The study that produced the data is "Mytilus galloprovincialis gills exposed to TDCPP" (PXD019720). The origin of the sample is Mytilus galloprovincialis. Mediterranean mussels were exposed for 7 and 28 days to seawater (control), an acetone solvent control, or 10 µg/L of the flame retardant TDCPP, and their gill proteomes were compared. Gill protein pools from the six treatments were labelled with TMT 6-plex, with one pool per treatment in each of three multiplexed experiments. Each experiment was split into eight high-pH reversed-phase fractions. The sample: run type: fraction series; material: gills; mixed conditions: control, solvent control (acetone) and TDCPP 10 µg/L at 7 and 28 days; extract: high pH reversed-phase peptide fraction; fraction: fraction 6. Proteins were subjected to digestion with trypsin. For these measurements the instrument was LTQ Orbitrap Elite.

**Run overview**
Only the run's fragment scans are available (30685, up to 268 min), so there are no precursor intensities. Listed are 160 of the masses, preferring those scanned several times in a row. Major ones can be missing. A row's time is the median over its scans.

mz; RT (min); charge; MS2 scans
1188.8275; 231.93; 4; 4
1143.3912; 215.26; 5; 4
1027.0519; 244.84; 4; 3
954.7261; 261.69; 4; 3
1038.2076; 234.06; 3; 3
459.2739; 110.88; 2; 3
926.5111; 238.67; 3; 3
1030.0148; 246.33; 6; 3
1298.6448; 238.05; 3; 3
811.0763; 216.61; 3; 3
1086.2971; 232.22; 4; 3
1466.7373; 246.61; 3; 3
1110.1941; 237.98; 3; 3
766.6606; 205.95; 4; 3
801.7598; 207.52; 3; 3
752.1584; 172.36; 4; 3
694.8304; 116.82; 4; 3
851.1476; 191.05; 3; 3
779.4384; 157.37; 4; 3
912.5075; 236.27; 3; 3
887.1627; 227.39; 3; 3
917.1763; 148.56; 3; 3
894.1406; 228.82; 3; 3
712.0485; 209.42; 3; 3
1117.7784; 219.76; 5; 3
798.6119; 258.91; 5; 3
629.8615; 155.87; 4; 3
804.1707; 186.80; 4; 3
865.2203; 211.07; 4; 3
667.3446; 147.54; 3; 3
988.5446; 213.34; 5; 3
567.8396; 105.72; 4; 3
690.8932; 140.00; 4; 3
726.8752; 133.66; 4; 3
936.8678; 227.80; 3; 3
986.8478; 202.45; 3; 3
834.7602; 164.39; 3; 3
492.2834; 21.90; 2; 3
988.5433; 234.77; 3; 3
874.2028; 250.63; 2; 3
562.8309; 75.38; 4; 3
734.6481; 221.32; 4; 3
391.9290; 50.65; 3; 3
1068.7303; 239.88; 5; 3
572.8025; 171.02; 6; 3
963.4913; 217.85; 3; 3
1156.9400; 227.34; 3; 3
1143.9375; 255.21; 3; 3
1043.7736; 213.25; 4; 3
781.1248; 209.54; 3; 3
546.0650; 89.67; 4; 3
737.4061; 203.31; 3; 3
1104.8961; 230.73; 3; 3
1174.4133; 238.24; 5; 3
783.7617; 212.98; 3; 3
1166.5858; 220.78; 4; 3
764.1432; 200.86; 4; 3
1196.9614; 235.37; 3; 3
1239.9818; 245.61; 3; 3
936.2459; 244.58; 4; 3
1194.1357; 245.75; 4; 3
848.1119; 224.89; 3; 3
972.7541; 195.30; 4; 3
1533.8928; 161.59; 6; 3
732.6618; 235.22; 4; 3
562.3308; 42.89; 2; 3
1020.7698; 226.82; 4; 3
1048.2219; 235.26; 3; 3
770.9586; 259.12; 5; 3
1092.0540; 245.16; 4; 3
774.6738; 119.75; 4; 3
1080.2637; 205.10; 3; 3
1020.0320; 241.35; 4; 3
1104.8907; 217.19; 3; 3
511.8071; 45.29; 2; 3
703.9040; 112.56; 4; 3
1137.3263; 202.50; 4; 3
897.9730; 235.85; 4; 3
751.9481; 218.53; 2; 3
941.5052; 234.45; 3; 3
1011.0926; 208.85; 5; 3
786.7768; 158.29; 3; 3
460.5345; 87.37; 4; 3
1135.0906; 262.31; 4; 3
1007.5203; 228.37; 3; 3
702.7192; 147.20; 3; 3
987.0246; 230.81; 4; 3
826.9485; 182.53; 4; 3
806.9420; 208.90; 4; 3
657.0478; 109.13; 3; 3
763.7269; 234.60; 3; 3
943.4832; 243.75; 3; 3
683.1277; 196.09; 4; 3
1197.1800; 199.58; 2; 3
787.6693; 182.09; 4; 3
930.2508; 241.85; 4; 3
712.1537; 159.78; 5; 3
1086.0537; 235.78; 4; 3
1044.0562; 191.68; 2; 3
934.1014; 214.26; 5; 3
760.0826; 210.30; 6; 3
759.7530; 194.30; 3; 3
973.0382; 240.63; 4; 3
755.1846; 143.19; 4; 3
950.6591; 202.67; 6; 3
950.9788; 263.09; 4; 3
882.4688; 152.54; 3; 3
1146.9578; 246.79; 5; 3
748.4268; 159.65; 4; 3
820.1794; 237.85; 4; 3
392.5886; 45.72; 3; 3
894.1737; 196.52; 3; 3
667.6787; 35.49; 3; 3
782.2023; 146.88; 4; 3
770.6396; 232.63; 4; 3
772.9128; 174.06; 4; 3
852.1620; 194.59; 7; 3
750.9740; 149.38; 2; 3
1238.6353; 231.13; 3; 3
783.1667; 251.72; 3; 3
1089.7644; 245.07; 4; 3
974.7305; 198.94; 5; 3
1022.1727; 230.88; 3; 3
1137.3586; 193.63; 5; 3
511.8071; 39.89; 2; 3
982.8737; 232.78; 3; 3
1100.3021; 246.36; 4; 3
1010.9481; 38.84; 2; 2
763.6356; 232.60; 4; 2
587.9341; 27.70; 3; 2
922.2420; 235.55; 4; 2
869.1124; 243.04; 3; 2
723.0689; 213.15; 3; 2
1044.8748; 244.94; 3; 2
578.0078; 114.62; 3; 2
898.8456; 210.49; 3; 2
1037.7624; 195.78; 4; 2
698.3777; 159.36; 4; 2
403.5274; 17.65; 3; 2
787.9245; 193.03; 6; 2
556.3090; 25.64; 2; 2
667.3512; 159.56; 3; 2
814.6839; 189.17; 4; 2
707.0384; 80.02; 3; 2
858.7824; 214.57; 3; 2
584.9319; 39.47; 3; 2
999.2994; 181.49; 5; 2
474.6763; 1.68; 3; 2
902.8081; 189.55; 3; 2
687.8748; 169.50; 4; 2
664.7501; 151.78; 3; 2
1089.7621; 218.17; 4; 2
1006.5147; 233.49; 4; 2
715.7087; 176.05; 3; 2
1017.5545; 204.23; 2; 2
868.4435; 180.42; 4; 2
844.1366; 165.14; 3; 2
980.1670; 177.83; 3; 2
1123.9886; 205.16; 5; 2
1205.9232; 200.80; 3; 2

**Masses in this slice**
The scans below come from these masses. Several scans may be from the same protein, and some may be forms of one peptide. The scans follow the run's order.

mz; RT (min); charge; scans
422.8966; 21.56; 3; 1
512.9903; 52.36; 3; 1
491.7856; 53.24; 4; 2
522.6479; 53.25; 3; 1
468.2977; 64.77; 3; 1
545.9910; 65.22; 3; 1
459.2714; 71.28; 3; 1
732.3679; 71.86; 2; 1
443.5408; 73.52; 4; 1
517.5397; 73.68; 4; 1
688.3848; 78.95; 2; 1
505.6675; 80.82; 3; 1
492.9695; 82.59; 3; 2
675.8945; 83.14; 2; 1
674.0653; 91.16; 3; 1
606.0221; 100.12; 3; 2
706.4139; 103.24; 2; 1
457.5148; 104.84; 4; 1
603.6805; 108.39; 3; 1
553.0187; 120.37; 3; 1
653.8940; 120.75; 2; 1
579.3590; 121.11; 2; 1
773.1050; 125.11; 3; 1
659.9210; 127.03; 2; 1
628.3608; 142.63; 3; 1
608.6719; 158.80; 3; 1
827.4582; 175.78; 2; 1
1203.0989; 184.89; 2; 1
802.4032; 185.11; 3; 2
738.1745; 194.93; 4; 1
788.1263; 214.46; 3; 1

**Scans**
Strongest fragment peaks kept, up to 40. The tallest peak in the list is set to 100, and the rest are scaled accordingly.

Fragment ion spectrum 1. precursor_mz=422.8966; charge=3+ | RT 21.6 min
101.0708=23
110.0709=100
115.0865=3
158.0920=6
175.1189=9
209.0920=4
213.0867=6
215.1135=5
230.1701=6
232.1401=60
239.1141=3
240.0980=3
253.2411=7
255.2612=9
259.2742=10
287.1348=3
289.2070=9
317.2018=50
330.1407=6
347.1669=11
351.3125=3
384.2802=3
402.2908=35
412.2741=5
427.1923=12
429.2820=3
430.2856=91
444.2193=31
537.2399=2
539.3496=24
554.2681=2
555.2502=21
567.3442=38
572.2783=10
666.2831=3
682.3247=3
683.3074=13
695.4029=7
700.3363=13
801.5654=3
Shortlist: {"[TMT6plex]-SLHQQPDGR": "secure, 99%"}
Interpreted peaks: imm(H) at 110.07; b2 at 430.29; y2 at 232.14; b1 at 317.20; b3 at 567.34; a2 at 402.29; y4 at 444.22; a3 at 539.35; imm(Q) at 101.07; y5-NH3 at 555.25; y6 at 700.34; y6-NH3 at 683.31; y4-NH3 at 427.19; y3 at 347.17; y5 at 572.28; y1 at 175.12; a1 at 289.21; b4 at 695.40; y1-NH3 at 158.09; y3-NH3 at 330.14; intact tag at 230.17; internal PD at 213.09; b2-H2O at 412.27; y2-NH3 at 215.11; y6-H2O at 682.32; y5-H2O at 554.27

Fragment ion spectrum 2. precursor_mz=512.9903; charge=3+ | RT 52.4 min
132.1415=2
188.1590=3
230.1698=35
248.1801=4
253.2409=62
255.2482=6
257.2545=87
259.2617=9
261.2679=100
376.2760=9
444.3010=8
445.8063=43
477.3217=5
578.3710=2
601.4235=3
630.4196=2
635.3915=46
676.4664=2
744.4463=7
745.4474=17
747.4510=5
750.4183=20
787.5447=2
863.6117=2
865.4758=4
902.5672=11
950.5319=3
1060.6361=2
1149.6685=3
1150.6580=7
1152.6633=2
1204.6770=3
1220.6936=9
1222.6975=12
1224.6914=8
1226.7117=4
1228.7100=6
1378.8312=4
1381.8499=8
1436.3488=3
Shortlist: {"[TMT6plex]-K[TMT6plex]TVN[Deamidated]GTTK[TMT6plex]": "secure, 99%"}
Interpreted peaks: y4 at 635.39; intact tag at 230.17; y5 at 750.42; b4 at 902.57; y1 at 376.28; y2 at 477.32; y7 at 950.53; b3 at 787.54; y3 at 578.37; b6 at 1060.64

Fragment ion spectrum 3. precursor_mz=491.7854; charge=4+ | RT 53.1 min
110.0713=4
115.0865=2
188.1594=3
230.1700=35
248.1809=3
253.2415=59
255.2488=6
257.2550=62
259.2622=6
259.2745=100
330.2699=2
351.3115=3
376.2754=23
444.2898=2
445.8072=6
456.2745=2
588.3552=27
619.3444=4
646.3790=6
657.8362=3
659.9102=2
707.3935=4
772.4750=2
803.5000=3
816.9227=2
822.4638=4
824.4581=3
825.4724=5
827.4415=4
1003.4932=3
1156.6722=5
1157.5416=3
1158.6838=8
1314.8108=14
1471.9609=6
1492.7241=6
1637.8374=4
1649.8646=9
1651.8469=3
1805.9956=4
Shortlist: {"[TMT6plex]-TK[TMT6plex]DIC[Carbamidomethyl]SGRPDK[TMT6plex]": "probable, 90%"}
Interpreted peaks: intact tag at 230.17; y3 at 588.36; y1 at 376.28; b3 at 803.50

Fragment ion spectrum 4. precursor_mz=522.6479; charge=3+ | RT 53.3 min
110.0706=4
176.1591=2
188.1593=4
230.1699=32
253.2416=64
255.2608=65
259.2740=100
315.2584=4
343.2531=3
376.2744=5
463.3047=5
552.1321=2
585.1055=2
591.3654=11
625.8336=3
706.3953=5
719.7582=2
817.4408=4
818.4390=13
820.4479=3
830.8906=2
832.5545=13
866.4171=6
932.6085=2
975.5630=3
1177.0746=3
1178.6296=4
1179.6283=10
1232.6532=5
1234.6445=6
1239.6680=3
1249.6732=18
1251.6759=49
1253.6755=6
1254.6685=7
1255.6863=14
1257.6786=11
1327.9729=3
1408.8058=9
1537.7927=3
Shortlist: {"[TMT6plex]-LK[TMT6plex]C[Carbamidomethyl]DQSK[TMT6plex]": "probable, 90%"}
Interpreted peaks: intact tag at 230.17; a3 at 832.55; y3 at 591.37; y5 at 866.42; y4 at 706.40; y2 at 463.30; y1 at 376.27; a1 at 315.26; b4 at 975.56; b1 at 343.25

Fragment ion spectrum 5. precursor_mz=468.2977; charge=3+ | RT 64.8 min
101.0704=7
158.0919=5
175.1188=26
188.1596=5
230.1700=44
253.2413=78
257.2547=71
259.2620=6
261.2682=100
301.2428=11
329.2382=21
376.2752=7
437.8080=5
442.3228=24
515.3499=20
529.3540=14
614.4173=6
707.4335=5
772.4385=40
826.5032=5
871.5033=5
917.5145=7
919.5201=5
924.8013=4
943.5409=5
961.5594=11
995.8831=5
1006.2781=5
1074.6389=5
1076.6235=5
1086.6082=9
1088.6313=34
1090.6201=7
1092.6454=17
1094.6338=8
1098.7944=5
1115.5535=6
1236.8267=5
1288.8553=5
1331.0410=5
Shortlist: {"[TMT6plex]-VLSQDVK[TMT6plex]R": "secure, 99%"}
Interpreted peaks: intact tag at 230.17; b5 at 772.44; y1 at 175.12; b2 at 442.32; b1 at 329.24; y2-NH3 at 515.35; b3 at 529.35; y6 at 961.56; a1 at 301.24; imm(Q) at 101.07; y3-NH3 at 614.42; b6 at 871.50; y1-NH3 at 158.09; y7 at 1074.64

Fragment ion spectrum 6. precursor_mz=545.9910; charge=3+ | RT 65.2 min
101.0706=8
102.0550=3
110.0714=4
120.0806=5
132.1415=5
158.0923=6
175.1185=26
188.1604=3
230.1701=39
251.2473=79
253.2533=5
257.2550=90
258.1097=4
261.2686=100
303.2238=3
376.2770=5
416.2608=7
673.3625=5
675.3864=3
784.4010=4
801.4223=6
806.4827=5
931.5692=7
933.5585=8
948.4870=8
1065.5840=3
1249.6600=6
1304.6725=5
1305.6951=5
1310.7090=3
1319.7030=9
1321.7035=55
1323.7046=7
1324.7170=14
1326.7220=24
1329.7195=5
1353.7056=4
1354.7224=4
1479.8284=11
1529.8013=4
Shortlist: {"[TMT6plex]-TK[TMT6plex]FQQEQLR": "probable, 90%"}
Interpreted peaks: intact tag at 230.17; y1 at 175.12; y7 at 948.49; imm(Q) at 101.07; y3 at 416.26; y1-NH3 at 158.09; y6 at 801.42; y5 at 673.36; imm(F) at 120.08; y6-NH3 at 784.40; a1 at 303.22; imm(E) at 102.06

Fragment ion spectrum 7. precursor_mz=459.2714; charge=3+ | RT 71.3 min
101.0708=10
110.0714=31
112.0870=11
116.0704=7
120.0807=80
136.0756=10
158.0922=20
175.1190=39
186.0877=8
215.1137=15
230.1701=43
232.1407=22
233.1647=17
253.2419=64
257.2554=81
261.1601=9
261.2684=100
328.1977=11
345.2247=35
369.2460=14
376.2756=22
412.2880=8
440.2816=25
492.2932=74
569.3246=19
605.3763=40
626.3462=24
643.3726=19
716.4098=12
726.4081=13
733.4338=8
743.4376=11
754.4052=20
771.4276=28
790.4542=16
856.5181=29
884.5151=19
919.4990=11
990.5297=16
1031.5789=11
Shortlist: {"[TMT6plex]-RAEGQLFIGR": "secure, 99%"}
Interpreted peaks: imm(F) at 120.08; y4 at 492.29; intact tag at 230.17; y5 at 605.38; y1 at 175.12; y3 at 345.22; a6 at 856.52; b5 at 771.43; b2-NH3 at 440.28; b4-NH3 at 626.35; y2 at 232.14; b5-NH3 at 754.41; y1-NH3 at 158.09; b4 at 643.37; b3-NH3 at 569.32; b6 at 884.52; internal LF-CO at 233.16; y9 at 990.53; y7 at 790.45; y2-NH3 at 215.11; y6-NH3 at 716.41; b7 at 1031.58; a5 at 743.44; y8 at 919.50; imm(R-NH3) at 112.09; y3-NH3 at 328.20; imm(Q) at 101.07; internal LF at 261.16; y6 at 733.43; internal GQ at 186.09

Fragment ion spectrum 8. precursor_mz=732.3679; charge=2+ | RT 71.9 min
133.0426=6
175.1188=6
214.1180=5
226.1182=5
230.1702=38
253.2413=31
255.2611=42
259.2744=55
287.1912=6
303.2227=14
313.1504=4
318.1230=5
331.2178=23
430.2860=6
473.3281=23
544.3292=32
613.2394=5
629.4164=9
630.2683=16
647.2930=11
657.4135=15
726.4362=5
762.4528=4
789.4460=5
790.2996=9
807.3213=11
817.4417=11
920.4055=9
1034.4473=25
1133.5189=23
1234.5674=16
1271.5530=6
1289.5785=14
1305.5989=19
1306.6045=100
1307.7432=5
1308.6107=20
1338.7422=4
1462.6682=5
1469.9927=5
Shortlist: {"[TMT6plex]-TVNIC[Carbamidomethyl]PQSC[Carbamidomethyl]R": "secure, 99%"}
Interpreted peaks: intact tag at 230.17; b3 at 544.33; y8 at 1034.45; b1 at 331.22; y9 at 1133.52; y5-NH3 at 630.27; b4 at 657.41; a1 at 303.22; y6 at 807.32; b5 at 817.44; y5 at 647.29; a4 at 629.42; y7 at 920.41; y6-NH3 at 790.30; b2 at 430.29; y1 at 175.12; imm(C(cam)) at 133.04; y2-NH3 at 318.12; a5 at 789.45; internal PQS at 313.15

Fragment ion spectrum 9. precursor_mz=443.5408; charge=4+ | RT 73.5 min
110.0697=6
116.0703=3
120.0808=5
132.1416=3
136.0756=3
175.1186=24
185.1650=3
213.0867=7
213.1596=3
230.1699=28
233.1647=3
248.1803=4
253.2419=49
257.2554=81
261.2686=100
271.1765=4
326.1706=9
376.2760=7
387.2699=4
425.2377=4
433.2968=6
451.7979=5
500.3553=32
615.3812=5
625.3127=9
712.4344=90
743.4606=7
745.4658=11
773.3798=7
Shortlist: {"[TMT6plex]-K[TMT6plex]K[TMT6plex]DPDLVIR": "secure, 98%"}
Interpreted peaks: y6 at 712.43; y4 at 500.36; intact tag at 230.17; y1 at 175.12; internal PDL at 326.17; y5 at 615.38; y2-NH3 at 271.18; y3 at 387.27; internal PDLV at 425.24

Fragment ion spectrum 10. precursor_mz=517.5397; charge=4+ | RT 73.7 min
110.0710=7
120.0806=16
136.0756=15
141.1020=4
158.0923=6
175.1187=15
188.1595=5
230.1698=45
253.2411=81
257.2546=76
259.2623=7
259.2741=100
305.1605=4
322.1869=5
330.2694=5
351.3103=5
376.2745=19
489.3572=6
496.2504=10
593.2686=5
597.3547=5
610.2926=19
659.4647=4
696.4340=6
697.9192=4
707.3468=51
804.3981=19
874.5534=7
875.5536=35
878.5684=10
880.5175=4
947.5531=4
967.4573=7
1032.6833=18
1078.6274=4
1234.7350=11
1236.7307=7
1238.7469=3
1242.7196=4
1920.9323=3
Shortlist: {"[TMT6plex]-LRDK[TMT6plex]EYPPNSSFR": "secure, 99%"}
Interpreted peaks: y6 at 707.35; intact tag at 230.17; y5 at 610.29; y7 at 804.40; imm(F) at 120.08; imm(Y) at 136.08; y1 at 175.12; y4 at 496.25; y8 at 967.46; y1-NH3 at 158.09; b3-NH3 at 597.35; y5-NH3 at 593.27; y2 at 322.19; y2-NH3 at 305.16

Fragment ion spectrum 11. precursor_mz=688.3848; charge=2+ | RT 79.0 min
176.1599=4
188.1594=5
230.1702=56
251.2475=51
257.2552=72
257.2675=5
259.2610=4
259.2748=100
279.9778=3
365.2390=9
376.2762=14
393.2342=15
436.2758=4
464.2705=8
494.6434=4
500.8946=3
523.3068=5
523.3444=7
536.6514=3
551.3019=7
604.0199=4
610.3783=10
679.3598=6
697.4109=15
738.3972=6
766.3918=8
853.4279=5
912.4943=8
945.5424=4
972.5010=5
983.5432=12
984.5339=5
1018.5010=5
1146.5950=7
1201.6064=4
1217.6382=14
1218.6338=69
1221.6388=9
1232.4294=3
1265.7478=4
Shortlist: {"[TMT6plex]-YASQSSFK[TMT6plex]": "secure, 99%"}
Interpreted peaks: intact tag at 230.17; b1 at 393.23; y4 at 697.41; y1 at 376.28; y7 at 983.54; y3 at 610.38; a1 at 365.24; b5 at 766.39; y6 at 912.49; b2 at 464.27; b3 at 551.30; y2 at 523.34; a5 at 738.40; b4 at 679.36; b6 at 853.43; a3 at 523.31; a2 at 436.28

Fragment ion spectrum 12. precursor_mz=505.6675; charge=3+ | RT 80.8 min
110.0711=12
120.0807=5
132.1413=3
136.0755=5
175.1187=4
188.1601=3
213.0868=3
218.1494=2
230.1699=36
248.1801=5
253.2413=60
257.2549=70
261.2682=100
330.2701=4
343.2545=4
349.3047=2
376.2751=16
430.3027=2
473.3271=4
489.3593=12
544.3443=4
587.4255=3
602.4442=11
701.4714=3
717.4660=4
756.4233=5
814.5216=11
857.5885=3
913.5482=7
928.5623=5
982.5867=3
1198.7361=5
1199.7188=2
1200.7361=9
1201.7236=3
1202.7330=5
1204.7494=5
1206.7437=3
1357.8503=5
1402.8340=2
Shortlist: {"[TMT6plex]-K[TMT6plex]NPDILK[TMT6plex]": "outside chance, 30%", "[TMT6plex]-K[TMT6plex]NPDLIK[TMT6plex]": "outside chance, 30%", "[TMT6plex]-K[TMT6plex]NPDLLK[TMT6plex]": "outside chance, 30%"}
Interpreted peaks, taking the likeliest candidate: intact tag at 230.17; y1 at 376.28; y2 at 489.36; y5 at 814.52; y3 at 602.44; b4 at 913.55; y6 at 928.56; y4 at 717.47; b2 at 701.47; b1 at 587.43

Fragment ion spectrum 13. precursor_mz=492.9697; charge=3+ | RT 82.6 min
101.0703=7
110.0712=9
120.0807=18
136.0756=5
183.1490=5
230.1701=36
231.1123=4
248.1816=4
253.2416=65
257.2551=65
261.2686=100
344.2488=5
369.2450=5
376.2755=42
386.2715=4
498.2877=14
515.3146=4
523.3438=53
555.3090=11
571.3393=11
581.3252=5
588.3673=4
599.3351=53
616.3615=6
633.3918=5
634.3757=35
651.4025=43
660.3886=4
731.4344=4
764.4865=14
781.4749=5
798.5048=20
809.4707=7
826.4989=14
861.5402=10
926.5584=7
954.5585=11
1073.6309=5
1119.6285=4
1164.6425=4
Shortlist: {"[TMT6plex]-RETPLQFK[TMT6plex]": "secure, 99%"}
Interpreted peaks: b3-NH3 at 599.34; y2 at 523.34; y3 at 651.40; y1 at 376.28; intact tag at 230.17; y3-NH3 at 634.38; a5 at 798.50; imm(F) at 120.08; b2-NH3 at 498.29; b5 at 826.50; y4 at 764.49; b6 at 954.56; y5 at 861.54; imm(Q) at 101.07; a6 at 926.56; b5-NH3 at 809.47; b3 at 616.36; y3-H2O at 633.39; b1 at 386.27; b2 at 515.31; a3 at 588.37

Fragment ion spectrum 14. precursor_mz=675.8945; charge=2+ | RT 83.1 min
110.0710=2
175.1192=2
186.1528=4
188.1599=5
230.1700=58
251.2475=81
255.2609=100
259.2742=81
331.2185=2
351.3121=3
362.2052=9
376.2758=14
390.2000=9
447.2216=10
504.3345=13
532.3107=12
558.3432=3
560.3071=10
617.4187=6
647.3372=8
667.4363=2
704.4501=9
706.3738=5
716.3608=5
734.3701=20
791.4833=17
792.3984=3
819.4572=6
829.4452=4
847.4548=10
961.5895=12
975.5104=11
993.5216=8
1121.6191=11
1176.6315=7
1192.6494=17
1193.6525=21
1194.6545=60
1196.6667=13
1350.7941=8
Shortlist: {"[TMT6plex]-C[Carbamidomethyl]GISSIQK[TMT6plex]": "secure, 99%"}
Interpreted peaks: intact tag at 230.17; b5 at 734.37; y5 at 791.48; y1 at 376.28; y2 at 504.33; a3 at 532.31; y7 at 961.59; b7 at 975.51; b3 at 560.31; b2 at 447.22; b6 at 847.45; b1 at 390.20; y4 at 704.45; a1 at 362.21; b4 at 647.34; a6 at 819.46; y3 at 617.42; a5 at 706.37; b5-H2O at 716.36; b6-H2O at 829.45

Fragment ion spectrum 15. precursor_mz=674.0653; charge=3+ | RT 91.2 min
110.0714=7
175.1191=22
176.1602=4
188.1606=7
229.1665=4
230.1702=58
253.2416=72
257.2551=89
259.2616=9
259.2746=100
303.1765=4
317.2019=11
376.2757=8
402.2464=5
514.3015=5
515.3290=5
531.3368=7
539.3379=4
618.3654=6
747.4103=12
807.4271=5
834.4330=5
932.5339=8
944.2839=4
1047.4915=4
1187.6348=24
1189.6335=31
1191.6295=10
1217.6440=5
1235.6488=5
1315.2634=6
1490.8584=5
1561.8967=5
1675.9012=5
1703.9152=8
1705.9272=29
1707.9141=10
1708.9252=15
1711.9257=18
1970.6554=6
Shortlist: {"[TMT6plex]-STLSESSNK[TMT6plex]ILVQR": "probable, 90%"}
Interpreted peaks: intact tag at 230.17; y1 at 175.12; b5 at 747.41; b1 at 317.20; b3 at 531.34; b4 at 618.37; y4 at 515.33; y3 at 402.25; b6 at 834.43; y2 at 303.18

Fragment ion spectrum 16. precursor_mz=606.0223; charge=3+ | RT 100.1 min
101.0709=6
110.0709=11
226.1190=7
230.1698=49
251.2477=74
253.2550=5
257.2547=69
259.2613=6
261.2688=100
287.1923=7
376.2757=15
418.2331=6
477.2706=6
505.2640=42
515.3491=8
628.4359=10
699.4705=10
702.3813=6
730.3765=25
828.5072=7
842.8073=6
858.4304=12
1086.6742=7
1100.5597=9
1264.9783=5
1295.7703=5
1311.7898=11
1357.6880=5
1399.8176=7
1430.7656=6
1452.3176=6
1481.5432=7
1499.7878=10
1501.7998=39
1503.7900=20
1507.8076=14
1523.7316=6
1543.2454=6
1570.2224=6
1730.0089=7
Shortlist: {"[TMT6plex]-GMSPQQLEAIRK[TMT6plex]": "secure, 99%"}
Interpreted peaks: intact tag at 230.17; b3 at 505.26; b5 at 730.38; y1 at 376.28; b6 at 858.43; y9 at 1311.79; y4-NH3 at 699.47; y3-NH3 at 628.44; b8 at 1100.56; y2-NH3 at 515.35; b1 at 287.19; y7 at 1086.67; y5-NH3 at 828.51; a5 at 702.38; b2 at 418.23; imm(Q) at 101.07; a3 at 477.27

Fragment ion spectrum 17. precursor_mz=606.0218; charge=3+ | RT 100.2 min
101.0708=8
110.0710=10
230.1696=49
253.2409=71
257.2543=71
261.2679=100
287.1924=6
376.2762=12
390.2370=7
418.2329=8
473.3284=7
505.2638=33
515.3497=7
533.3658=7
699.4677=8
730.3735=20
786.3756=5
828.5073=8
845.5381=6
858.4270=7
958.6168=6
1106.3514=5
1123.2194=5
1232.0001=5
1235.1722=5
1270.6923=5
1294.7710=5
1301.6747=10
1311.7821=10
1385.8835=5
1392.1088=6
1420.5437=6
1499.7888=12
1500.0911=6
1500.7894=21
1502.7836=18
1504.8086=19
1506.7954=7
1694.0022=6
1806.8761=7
Same precursor as scan 16 and at about the same time. Shared peaks include that scan's b1, b2, b3, b5, b6, y1 and y9.
Shortlist: {"[TMT6plex]-GMSPQQLEAIRK[TMT6plex]": "secure, 99%"}
Interpreted peaks: intact tag at 230.17; b3 at 505.26; b5 at 730.37; y1 at 376.28; y9 at 1311.78; b2 at 418.23; y5-NH3 at 828.51; y4-NH3 at 699.47; imm(Q) at 101.07; a2 at 390.24; y2-NH3 at 515.35; b6 at 858.43; y5 at 845.54; y6 at 958.62; b1 at 287.19; y9-NH3 at 1294.77

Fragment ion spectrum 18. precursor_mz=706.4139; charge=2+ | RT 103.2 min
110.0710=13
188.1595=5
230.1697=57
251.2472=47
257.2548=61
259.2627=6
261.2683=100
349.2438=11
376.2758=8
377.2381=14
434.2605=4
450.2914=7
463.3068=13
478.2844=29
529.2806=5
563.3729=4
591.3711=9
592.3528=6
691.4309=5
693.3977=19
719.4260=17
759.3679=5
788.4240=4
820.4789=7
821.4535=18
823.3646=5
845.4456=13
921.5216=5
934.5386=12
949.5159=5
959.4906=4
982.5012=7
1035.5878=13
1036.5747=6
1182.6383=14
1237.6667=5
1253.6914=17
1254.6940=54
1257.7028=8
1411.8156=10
Shortlist: {"[TMT6plex]-FTIQTESK[TMT6plex]": "secure, 99%"}
Interpreted peaks: intact tag at 230.17; b2 at 478.28; y4 at 693.40; y5 at 821.45; b4 at 719.43; b1 at 377.24; y2 at 463.31; y7 at 1035.59; y6 at 934.54; a1 at 349.24; parent at 1411.82; b3 at 591.37; y1 at 376.28; b5 at 820.48; a2 at 450.29; y3 at 592.35; b6 at 949.52; a6 at 921.52; a4 at 691.43; a3 at 563.37

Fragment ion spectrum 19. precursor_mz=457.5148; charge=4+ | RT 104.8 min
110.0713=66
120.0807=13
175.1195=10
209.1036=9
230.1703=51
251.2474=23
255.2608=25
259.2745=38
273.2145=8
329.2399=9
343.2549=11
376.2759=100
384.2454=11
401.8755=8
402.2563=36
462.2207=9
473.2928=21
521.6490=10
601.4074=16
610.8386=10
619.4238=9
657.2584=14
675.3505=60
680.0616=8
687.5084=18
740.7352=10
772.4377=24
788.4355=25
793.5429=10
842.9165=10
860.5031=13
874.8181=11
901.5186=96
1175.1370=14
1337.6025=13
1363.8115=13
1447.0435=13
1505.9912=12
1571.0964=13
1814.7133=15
Shortlist: {"[TMT6plex]-ATASDLLHAENVK[TMT6plex]": "secure, 99%"}
Interpreted peaks: y1 at 376.28; b7 at 901.52; imm(H) at 110.07; b5 at 675.35; intact tag at 230.17; b2 at 402.26; b6 at 788.44; y5-NH3 at 772.44; b3 at 473.29; b2-H2O at 384.25; internal HA at 209.10; a1 at 273.21

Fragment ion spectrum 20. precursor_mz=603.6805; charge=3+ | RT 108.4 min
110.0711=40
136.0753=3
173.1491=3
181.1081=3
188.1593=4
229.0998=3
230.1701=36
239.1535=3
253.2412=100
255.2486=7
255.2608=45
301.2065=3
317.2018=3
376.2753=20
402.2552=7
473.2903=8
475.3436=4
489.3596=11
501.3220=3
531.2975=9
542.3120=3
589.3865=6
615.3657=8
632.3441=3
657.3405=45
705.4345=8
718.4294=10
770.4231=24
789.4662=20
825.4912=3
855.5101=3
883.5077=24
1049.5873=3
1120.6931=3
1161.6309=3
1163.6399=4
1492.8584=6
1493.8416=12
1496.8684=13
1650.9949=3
Compared with scan 19, the neutral mass is about 18.01 Da lighter. Shared peaks include that scan's b2, b3 and y1. Moved by the same mass: that scan's b5 to 657.34, b6 to 770.42, b7 to 883.51.
Shortlist: {"[TMT6plex]-ATAS[Dehydrated]DLLHAENVK[TMT6plex]": "favoured, 80%", "[TMT6plex]-ATASD[Dehydrated]LLHAENVK[TMT6plex]": "outside chance, 10%"}
Interpreted peaks, taking the likeliest candidate: b5 at 657.34; imm(H) at 110.07; intact tag at 230.17; b6 at 770.42; b7 at 883.51; y5 at 789.47; y1 at 376.28; y4 at 718.43; b3 at 473.29; b2 at 402.26; y3 at 589.39; y2 at 475.34; a7 at 855.51; b4 at 542.31; b1 at 301.21

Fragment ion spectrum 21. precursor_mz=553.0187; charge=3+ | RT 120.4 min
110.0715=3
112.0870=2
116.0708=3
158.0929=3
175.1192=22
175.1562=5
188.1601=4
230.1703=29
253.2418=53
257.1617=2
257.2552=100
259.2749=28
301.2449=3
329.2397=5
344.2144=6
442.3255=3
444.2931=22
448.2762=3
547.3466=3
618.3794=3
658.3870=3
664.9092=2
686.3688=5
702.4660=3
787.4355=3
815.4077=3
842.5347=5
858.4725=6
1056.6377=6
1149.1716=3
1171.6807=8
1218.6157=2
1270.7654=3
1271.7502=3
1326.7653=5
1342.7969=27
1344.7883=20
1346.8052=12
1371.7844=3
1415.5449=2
Shortlist: {"[TMT6plex]-VLK[TMT6plex]AEVDGLVR": "secure, 99%"}
Interpreted peaks: intact tag at 230.17; y4 at 444.29; y1 at 175.12; y8 at 858.47; b1 at 329.24; y7 at 787.44; a1 at 301.24; b8 at 1270.77; parent-NH3^3+ at 547.35; y6 at 658.39; b2 at 442.33; y1-NH3 at 158.09; imm(R-NH3) at 112.09; y10^2+ at 664.91; y2-NH3 at 257.16

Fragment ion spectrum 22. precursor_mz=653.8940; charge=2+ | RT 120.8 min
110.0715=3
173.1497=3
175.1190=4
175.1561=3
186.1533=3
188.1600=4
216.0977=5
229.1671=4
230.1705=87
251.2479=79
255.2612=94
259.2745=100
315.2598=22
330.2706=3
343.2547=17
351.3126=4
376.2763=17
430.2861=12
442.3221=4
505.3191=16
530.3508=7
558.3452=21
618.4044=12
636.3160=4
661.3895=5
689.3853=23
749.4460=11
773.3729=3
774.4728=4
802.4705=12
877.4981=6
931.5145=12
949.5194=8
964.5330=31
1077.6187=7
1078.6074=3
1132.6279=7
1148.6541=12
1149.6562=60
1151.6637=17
Shortlist: {"[TMT6plex]-ISQMLEK[TMT6plex]": "secure, 99%"}
Interpreted peaks: intact tag at 230.17; y6 at 964.53; b4 at 689.39; a1 at 315.26; b3 at 558.35; b1 at 343.25; y1 at 376.28; y2 at 505.32; b2 at 430.29; b6 at 931.51; y3 at 618.40; b5 at 802.47; y4 at 749.45; a3 at 530.35; y5 at 877.50; a4 at 661.39; a5 at 774.47

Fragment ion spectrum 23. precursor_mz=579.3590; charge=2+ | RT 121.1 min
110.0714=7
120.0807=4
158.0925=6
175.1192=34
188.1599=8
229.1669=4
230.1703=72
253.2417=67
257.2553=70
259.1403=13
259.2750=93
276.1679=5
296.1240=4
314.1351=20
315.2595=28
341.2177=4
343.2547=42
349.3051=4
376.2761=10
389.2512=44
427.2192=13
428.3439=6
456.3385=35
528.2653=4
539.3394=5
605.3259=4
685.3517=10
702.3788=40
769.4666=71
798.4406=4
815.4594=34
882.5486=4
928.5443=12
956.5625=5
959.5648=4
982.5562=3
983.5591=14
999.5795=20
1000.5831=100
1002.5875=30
Shortlist: {"[TMT6plex]-LLPTDITR": "secure, 99%"}
Interpreted peaks: intact tag at 230.17; b5 at 769.47; y3 at 389.25; b1 at 343.25; y6 at 702.38; b2 at 456.34; y7 at 815.46; y1 at 175.12; a1 at 315.26; internal PTD at 314.14; internal LPTD at 427.22; y2-NH3 at 259.14; y6-NH3 at 685.35; a2 at 428.34; y1-NH3 at 158.09; y2 at 276.17; b6 at 882.55; y5 at 605.33; internal PTDIT at 528.27; y7-NH3 at 798.44; internal PTD-H2O at 296.12

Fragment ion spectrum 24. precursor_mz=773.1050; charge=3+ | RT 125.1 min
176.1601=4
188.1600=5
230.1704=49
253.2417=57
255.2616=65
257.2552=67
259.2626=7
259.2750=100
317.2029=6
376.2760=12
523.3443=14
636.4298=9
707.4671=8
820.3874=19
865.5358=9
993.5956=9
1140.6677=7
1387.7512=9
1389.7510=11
Shortlist: {"[TMT6plex]-SASTEDK[TMT6plex]FQSAAIFK[TMT6plex]": "secure, 99%"}
Interpreted peaks: intact tag at 230.17; b6 at 820.39; y2 at 523.34; y1 at 376.28; y7 at 993.60; y6 at 865.54; y3 at 636.43; y4 at 707.47; y8 at 1140.67; b1 at 317.20

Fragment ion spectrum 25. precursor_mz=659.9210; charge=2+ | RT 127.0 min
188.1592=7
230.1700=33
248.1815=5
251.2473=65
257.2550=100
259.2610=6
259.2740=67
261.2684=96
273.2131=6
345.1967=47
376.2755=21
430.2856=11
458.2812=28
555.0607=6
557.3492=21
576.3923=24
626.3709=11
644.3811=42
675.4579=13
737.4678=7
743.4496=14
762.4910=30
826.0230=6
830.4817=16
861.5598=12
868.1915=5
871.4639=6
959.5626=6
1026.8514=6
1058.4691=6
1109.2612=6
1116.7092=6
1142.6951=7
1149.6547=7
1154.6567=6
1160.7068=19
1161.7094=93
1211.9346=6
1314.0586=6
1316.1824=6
Shortlist: {"[TMT6plex]-DIVSVSLK[TMT6plex]": "secure, 99%"}
Interpreted peaks: b1 at 345.20; b4 at 644.38; intact tag at 230.17; y5 at 762.49; b2 at 458.28; y3 at 576.39; b3 at 557.35; y1 at 376.28; b6 at 830.48; b5 at 743.45; y4 at 675.46; y6 at 861.56; b4-H2O at 626.37; a2 at 430.29

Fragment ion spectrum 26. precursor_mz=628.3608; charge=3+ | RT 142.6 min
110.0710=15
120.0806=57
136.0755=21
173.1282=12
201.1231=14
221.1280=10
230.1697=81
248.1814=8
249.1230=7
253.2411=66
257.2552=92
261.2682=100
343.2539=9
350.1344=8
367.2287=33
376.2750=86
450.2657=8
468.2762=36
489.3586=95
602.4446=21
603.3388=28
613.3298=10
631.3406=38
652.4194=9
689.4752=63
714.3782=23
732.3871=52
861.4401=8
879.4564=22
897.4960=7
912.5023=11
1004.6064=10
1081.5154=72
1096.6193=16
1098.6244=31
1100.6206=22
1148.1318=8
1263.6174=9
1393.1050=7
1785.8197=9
Shortlist: {"[TMT6plex]-HTYTFSDISLLK[TMT6plex]": "secure, 99%"}
Interpreted peaks: y2 at 489.36; y1 at 376.28; intact tag at 230.17; b7 at 1081.52; y4 at 689.48; imm(F) at 120.08; b4 at 732.39; b3 at 631.34; b2 at 468.28; b1 at 367.23; a3 at 603.34; b4-H2O at 714.38; b5 at 879.46; imm(Y) at 136.08; y3 at 602.44; imm(H) at 110.07; internal IS at 201.12; internal IS-CO at 173.13; internal TF-CO at 221.13; b3-H2O at 613.33; b9-H2O at 1263.62; b2-H2O at 450.27; internal FSD at 350.13; b5-H2O at 861.44; internal TF at 249.12

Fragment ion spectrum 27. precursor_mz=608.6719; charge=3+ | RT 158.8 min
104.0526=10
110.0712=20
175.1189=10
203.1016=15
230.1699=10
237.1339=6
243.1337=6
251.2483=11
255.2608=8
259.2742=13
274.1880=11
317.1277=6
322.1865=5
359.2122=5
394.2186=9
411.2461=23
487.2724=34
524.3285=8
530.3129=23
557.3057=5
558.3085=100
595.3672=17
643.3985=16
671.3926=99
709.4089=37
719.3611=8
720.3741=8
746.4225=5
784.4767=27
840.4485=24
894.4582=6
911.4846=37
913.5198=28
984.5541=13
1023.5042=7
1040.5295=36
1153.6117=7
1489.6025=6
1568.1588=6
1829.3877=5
Shortlist: {"[TMT6plex]-EQALIEAMNAIHVR": "secure, 99%"}
Interpreted peaks: b3 at 558.31; b4 at 671.39; y8 at 911.48; y6 at 709.41; y9 at 1040.53; b2 at 487.27; b6 at 913.52; b5 at 784.48; y7 at 840.45; a3 at 530.31; y3 at 411.25; imm(H) at 110.07; y5 at 595.37; a4 at 643.40; b7 at 984.55; y2 at 274.19; intact tag at 230.17; imm(M) at 104.05; y1 at 175.12; y3-NH3 at 394.22; y4 at 524.33; y10 at 1153.61; y9-NH3 at 1023.50; internal AMN at 317.13; internal IE at 243.13; y8-NH3 at 894.46; internal HV at 237.13; internal AIH at 322.19; b1 at 359.21

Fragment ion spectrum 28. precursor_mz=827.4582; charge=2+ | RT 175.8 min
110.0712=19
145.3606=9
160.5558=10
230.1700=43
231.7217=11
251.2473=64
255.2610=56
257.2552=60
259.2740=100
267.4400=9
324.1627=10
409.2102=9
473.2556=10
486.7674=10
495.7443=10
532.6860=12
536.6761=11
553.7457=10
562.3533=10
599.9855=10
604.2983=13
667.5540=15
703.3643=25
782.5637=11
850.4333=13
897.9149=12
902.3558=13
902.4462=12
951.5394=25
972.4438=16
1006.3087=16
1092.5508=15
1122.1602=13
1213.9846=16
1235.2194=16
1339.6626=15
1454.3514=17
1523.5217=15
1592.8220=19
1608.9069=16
Shortlist: {"[TMT6plex]-ENMVFLEWK[TMT6plex]": "probable, 90%"}
Interpreted peaks: intact tag at 230.17; b4 at 703.36; y5 at 951.54; b7 at 1092.55; b3 at 604.30; b5 at 850.43; y2 at 562.35; b2 at 473.26

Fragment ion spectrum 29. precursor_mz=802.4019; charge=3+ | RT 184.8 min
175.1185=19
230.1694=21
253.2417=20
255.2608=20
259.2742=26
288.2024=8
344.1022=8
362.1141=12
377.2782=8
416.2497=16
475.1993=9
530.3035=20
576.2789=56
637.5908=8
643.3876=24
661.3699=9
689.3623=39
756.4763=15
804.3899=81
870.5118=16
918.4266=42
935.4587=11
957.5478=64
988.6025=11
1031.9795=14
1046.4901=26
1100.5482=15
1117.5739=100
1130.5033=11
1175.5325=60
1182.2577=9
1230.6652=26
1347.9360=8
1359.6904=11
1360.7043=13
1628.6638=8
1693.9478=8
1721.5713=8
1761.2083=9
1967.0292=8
Shortlist: {"[TMT6plex]-WC[Carbamidomethyl]LDNQEIC[Carbamidomethyl]SNLIQNLR": "secure, 99%"}
Interpreted peaks: y9 at 1117.57; b4 at 804.39; y8 at 957.55; b7 at 1175.53; b2 at 576.28; b5 at 918.43; b3 at 689.36; b6 at 1046.49; y10 at 1230.67; y5 at 643.39; intact tag at 230.17; y4 at 530.30; y1 at 175.12; y7 at 870.51; b1 at 416.25; y6 at 756.48; y9-NH3 at 1100.55; y11 iso1 at 1360.70; internal C[Carbamidomethyl]SN at 362.11; y11 at 1359.69; internal IC[Carbamidomethyl]SN at 475.20; a3 at 661.37; y2 at 288.20; internal C[Carbamidomethyl]SN-H2O at 344.10

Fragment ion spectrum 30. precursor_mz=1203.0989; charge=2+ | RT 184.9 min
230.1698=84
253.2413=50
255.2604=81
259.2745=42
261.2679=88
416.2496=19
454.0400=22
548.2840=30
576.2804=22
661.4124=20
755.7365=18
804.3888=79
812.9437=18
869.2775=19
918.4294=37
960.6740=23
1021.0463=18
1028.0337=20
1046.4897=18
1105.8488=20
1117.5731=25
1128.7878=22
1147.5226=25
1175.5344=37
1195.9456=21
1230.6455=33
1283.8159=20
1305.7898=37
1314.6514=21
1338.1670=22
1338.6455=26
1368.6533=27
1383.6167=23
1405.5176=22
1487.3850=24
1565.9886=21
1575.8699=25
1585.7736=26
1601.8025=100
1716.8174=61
Same neutral mass as scan 29, in a different charge state and at about the same time. The peaks in common include that scan's b1, b2, b4, b5, b6, b7, y9 and y10.
Shortlist: {"[TMT6plex]-WC[Carbamidomethyl]LDNQEIC[Carbamidomethyl]SNLIQNLR": "secure, 99%"}
Interpreted peaks: y13 at 1601.80; intact tag at 230.17; b4 at 804.39; y14 at 1716.82; b5 at 918.43; b7 at 1175.53; y10 at 1230.65; a2 at 548.28; y9 at 1117.57; b2 at 576.28; b1 at 416.25; b6 at 1046.49

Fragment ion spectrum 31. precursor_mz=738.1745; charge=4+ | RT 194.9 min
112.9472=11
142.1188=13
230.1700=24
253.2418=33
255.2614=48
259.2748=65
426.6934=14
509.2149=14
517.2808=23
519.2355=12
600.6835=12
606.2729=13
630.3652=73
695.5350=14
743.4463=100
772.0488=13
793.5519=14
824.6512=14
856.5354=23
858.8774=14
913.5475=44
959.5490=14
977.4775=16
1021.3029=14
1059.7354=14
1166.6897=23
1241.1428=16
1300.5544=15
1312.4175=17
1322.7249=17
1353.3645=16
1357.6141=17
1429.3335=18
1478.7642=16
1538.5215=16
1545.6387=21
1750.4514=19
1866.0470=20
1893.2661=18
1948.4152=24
Shortlist: {"[TMT6plex]-GTELLLGVDALGLNVYEK[TMT6plex]DDK[TMT6plex]": "probable, 90%"}
Interpreted peaks: b5 at 743.45; b4 at 630.37; b7 at 913.55; intact tag at 230.17; b3 at 517.28; b6 at 856.54

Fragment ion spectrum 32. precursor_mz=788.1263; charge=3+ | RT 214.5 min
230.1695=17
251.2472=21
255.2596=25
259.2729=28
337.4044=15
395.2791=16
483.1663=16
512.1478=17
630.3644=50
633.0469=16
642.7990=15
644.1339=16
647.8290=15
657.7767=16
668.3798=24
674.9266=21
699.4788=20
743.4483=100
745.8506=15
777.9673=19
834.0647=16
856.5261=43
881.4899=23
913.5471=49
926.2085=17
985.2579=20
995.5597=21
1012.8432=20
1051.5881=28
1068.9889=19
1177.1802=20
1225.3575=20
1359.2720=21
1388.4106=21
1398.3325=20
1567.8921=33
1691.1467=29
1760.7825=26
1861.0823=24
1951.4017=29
Against scan 31, the neutral mass is about 587.31 Da lighter. The peaks in common include scan 31's b4, b5, b6 and b7.
Shortlist: {"[TMT6plex]-GTELLLGVDALGLNVYEK[TMT6plex]": "probable, 90%"}
Interpreted peaks: b5 at 743.45; b4 at 630.36; b7 at 913.55; b6 at 856.53; y7 at 1051.59; y3 at 668.38; y5 at 881.49; intact tag at 230.17

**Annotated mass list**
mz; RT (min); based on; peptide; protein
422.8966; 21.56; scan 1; [TMT6plex]-SLHQQPDGR; RIB43A-like with coiled-coils protein 2 (A0A8B6FBZ7)
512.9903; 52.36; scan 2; [TMT6plex]-K[TMT6plex]TVN[Deamidated]GTTK[TMT6plex]; Uncharacterized protein (A0A8B6HIW0)
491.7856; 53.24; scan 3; [TMT6plex]-TK[TMT6plex]DIC[Carbamidomethyl]SGRPDK[TMT6plex]; Uncharacterized protein (A0A8B6E647)
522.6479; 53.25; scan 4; [TMT6plex]-LK[TMT6plex]C[Carbamidomethyl]DQSK[TMT6plex]; Uncharacterized protein (A0A8B6E647)
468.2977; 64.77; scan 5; [TMT6plex]-VLSQDVK[TMT6plex]R; Radixin (A0A8B6D723)
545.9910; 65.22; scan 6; [TMT6plex]-TK[TMT6plex]FQQEQLR; RIB43A-like with coiled-coils protein 2 (A0A8B6FBZ7)
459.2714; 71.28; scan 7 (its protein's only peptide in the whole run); [TMT6plex]-RAEGQLFIGR; Splicing factor, arginine/serine-rich 7 (A0A8B6FVC3) (rests on one peptide)
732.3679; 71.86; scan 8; [TMT6plex]-TVNIC[Carbamidomethyl]PQSC[Carbamidomethyl]R; Uncharacterized protein (A0A8B6E647)
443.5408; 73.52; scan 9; [TMT6plex]-K[TMT6plex]K[TMT6plex]DPDLVIR; protein-glutamine gamma-glutamyltransferase (A0A8B6FD26)
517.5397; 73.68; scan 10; [TMT6plex]-LRDK[TMT6plex]EYPPNSSFR; Uncharacterized protein (A0A8B6E647)
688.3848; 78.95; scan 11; [TMT6plex]-YASQSSFK[TMT6plex]; Uncharacterized protein (A0A8B6E647)
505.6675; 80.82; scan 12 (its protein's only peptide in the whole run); [TMT6plex]-K[TMT6plex]NPDILK[TMT6plex] (I or L uncertain); BAH domain-containing protein (A0A8B6G995) (rests on one peptide)
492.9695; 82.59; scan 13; [TMT6plex]-RETPLQFK[TMT6plex]; Radixin (A0A8B6D723)
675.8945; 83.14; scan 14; [TMT6plex]-C[Carbamidomethyl]GISSIQK[TMT6plex]; RIB43A-like with coiled-coils protein 2 (A0A8B6FBZ7)
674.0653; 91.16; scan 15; [TMT6plex]-STLSESSNK[TMT6plex]ILVQR; Uncharacterized protein (A0A8B6HIW0)
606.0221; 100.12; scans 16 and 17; [TMT6plex]-GMSPQQLEAIRK[TMT6plex]; RIB43A-like with coiled-coils protein 2 (A0A8B6FBZ7)
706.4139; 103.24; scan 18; [TMT6plex]-FTIQTESK[TMT6plex]; protein-glutamine gamma-glutamyltransferase (A0A8B6FD26)
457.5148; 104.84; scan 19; [TMT6plex]-ATASDLLHAENVK[TMT6plex]; a variant or close relative of Radixin (A0A8B6D723)
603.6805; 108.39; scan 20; [TMT6plex]-ATAS[Dehydrated]DLLHAENVK[TMT6plex] (site uncertain); a variant or close relative of Radixin (A0A8B6D723)
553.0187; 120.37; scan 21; [TMT6plex]-VLK[TMT6plex]AEVDGLVR; a variant or close relative of MgC1q44
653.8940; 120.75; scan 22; [TMT6plex]-ISQMLEK[TMT6plex]; RIB43A-like with coiled-coils protein 2 (A0A8B6FBZ7)
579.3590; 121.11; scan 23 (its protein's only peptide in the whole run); [TMT6plex]-LLPTDITR; Lipase maturation factor (A0A8B6HSL3) (rests on one peptide)
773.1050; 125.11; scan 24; [TMT6plex]-SASTEDK[TMT6plex]FQSAAIFK[TMT6plex]; Sterol carrier protein 2 (A0A8B6FV39)
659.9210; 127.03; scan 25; [TMT6plex]-DIVSVSLK[TMT6plex]; Uncharacterized protein (A0A8B6HIW0)
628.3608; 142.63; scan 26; [TMT6plex]-HTYTFSDISLLK[TMT6plex]; Uncharacterized protein (A0A8B6HIW0)
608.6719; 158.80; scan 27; [TMT6plex]-EQALIEAMNAIHVR; Radixin (A0A8B6D723)
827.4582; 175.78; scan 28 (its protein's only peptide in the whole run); [TMT6plex]-ENMVFLEWK[TMT6plex]; V-type H+-transporting ATPase S1 subunit (A0A8B6CFM7) (rests on one peptide)
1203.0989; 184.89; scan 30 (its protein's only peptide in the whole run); [TMT6plex]-WC[Carbamidomethyl]LDNQEIC[Carbamidomethyl]SNLIQNLR; Uncharacterized protein (A0A8B6C366) (rests on one peptide)
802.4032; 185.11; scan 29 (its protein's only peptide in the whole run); [TMT6plex]-WC[Carbamidomethyl]LDNQEIC[Carbamidomethyl]SNLIQNLR; Uncharacterized protein (A0A8B6C366) (rests on one peptide)
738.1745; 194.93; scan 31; [TMT6plex]-GTELLLGVDALGLNVYEK[TMT6plex]DDK[TMT6plex]; Radixin (A0A8B6D723)
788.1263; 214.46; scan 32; [TMT6plex]-GTELLLGVDALGLNVYEK[TMT6plex]; Radixin (A0A8B6D723)

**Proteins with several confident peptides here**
- Scans 1, 6, 14, 16, 17 and 22: 5 peptides of RIB43A-like with coiled-coils protein 2 (MGAL_10B031858, A0A8B6FBZ7). These scans cover residues 76-82, 100-108, 134-141, 153-161 and 276-287 of its 379 residues.
- Scans 2, 15, 25 and 26: 4 peptides of Uncharacterized protein (MGAL_10B077567, A0A8B6HIW0). These scans cover residues 468-481, 515-522 and 528-547 of its 599 residues.
- Scans 3, 4, 8, 10 and 11: 5 peptides of Uncharacterized protein (MGAL_10B054671, A0A8B6E647). These scans cover residues 513-520, 1016-1022, 1308-1320, 2060-2069 and 2110-2120 of its 2322 residues.
- Scans 5, 13, 19, 20, 27, 31 and 32: 6 peptides of Radixin (MGAL_10B004859, A0A8B6D723) or of its close relatives.
- Scans 9 and 18: 2 peptides of protein-glutamine gamma-glutamyltransferase (MGAL_10B067886, A0A8B6FD26). These scans cover residues 146-154 and 241-248 of its 1000 residues.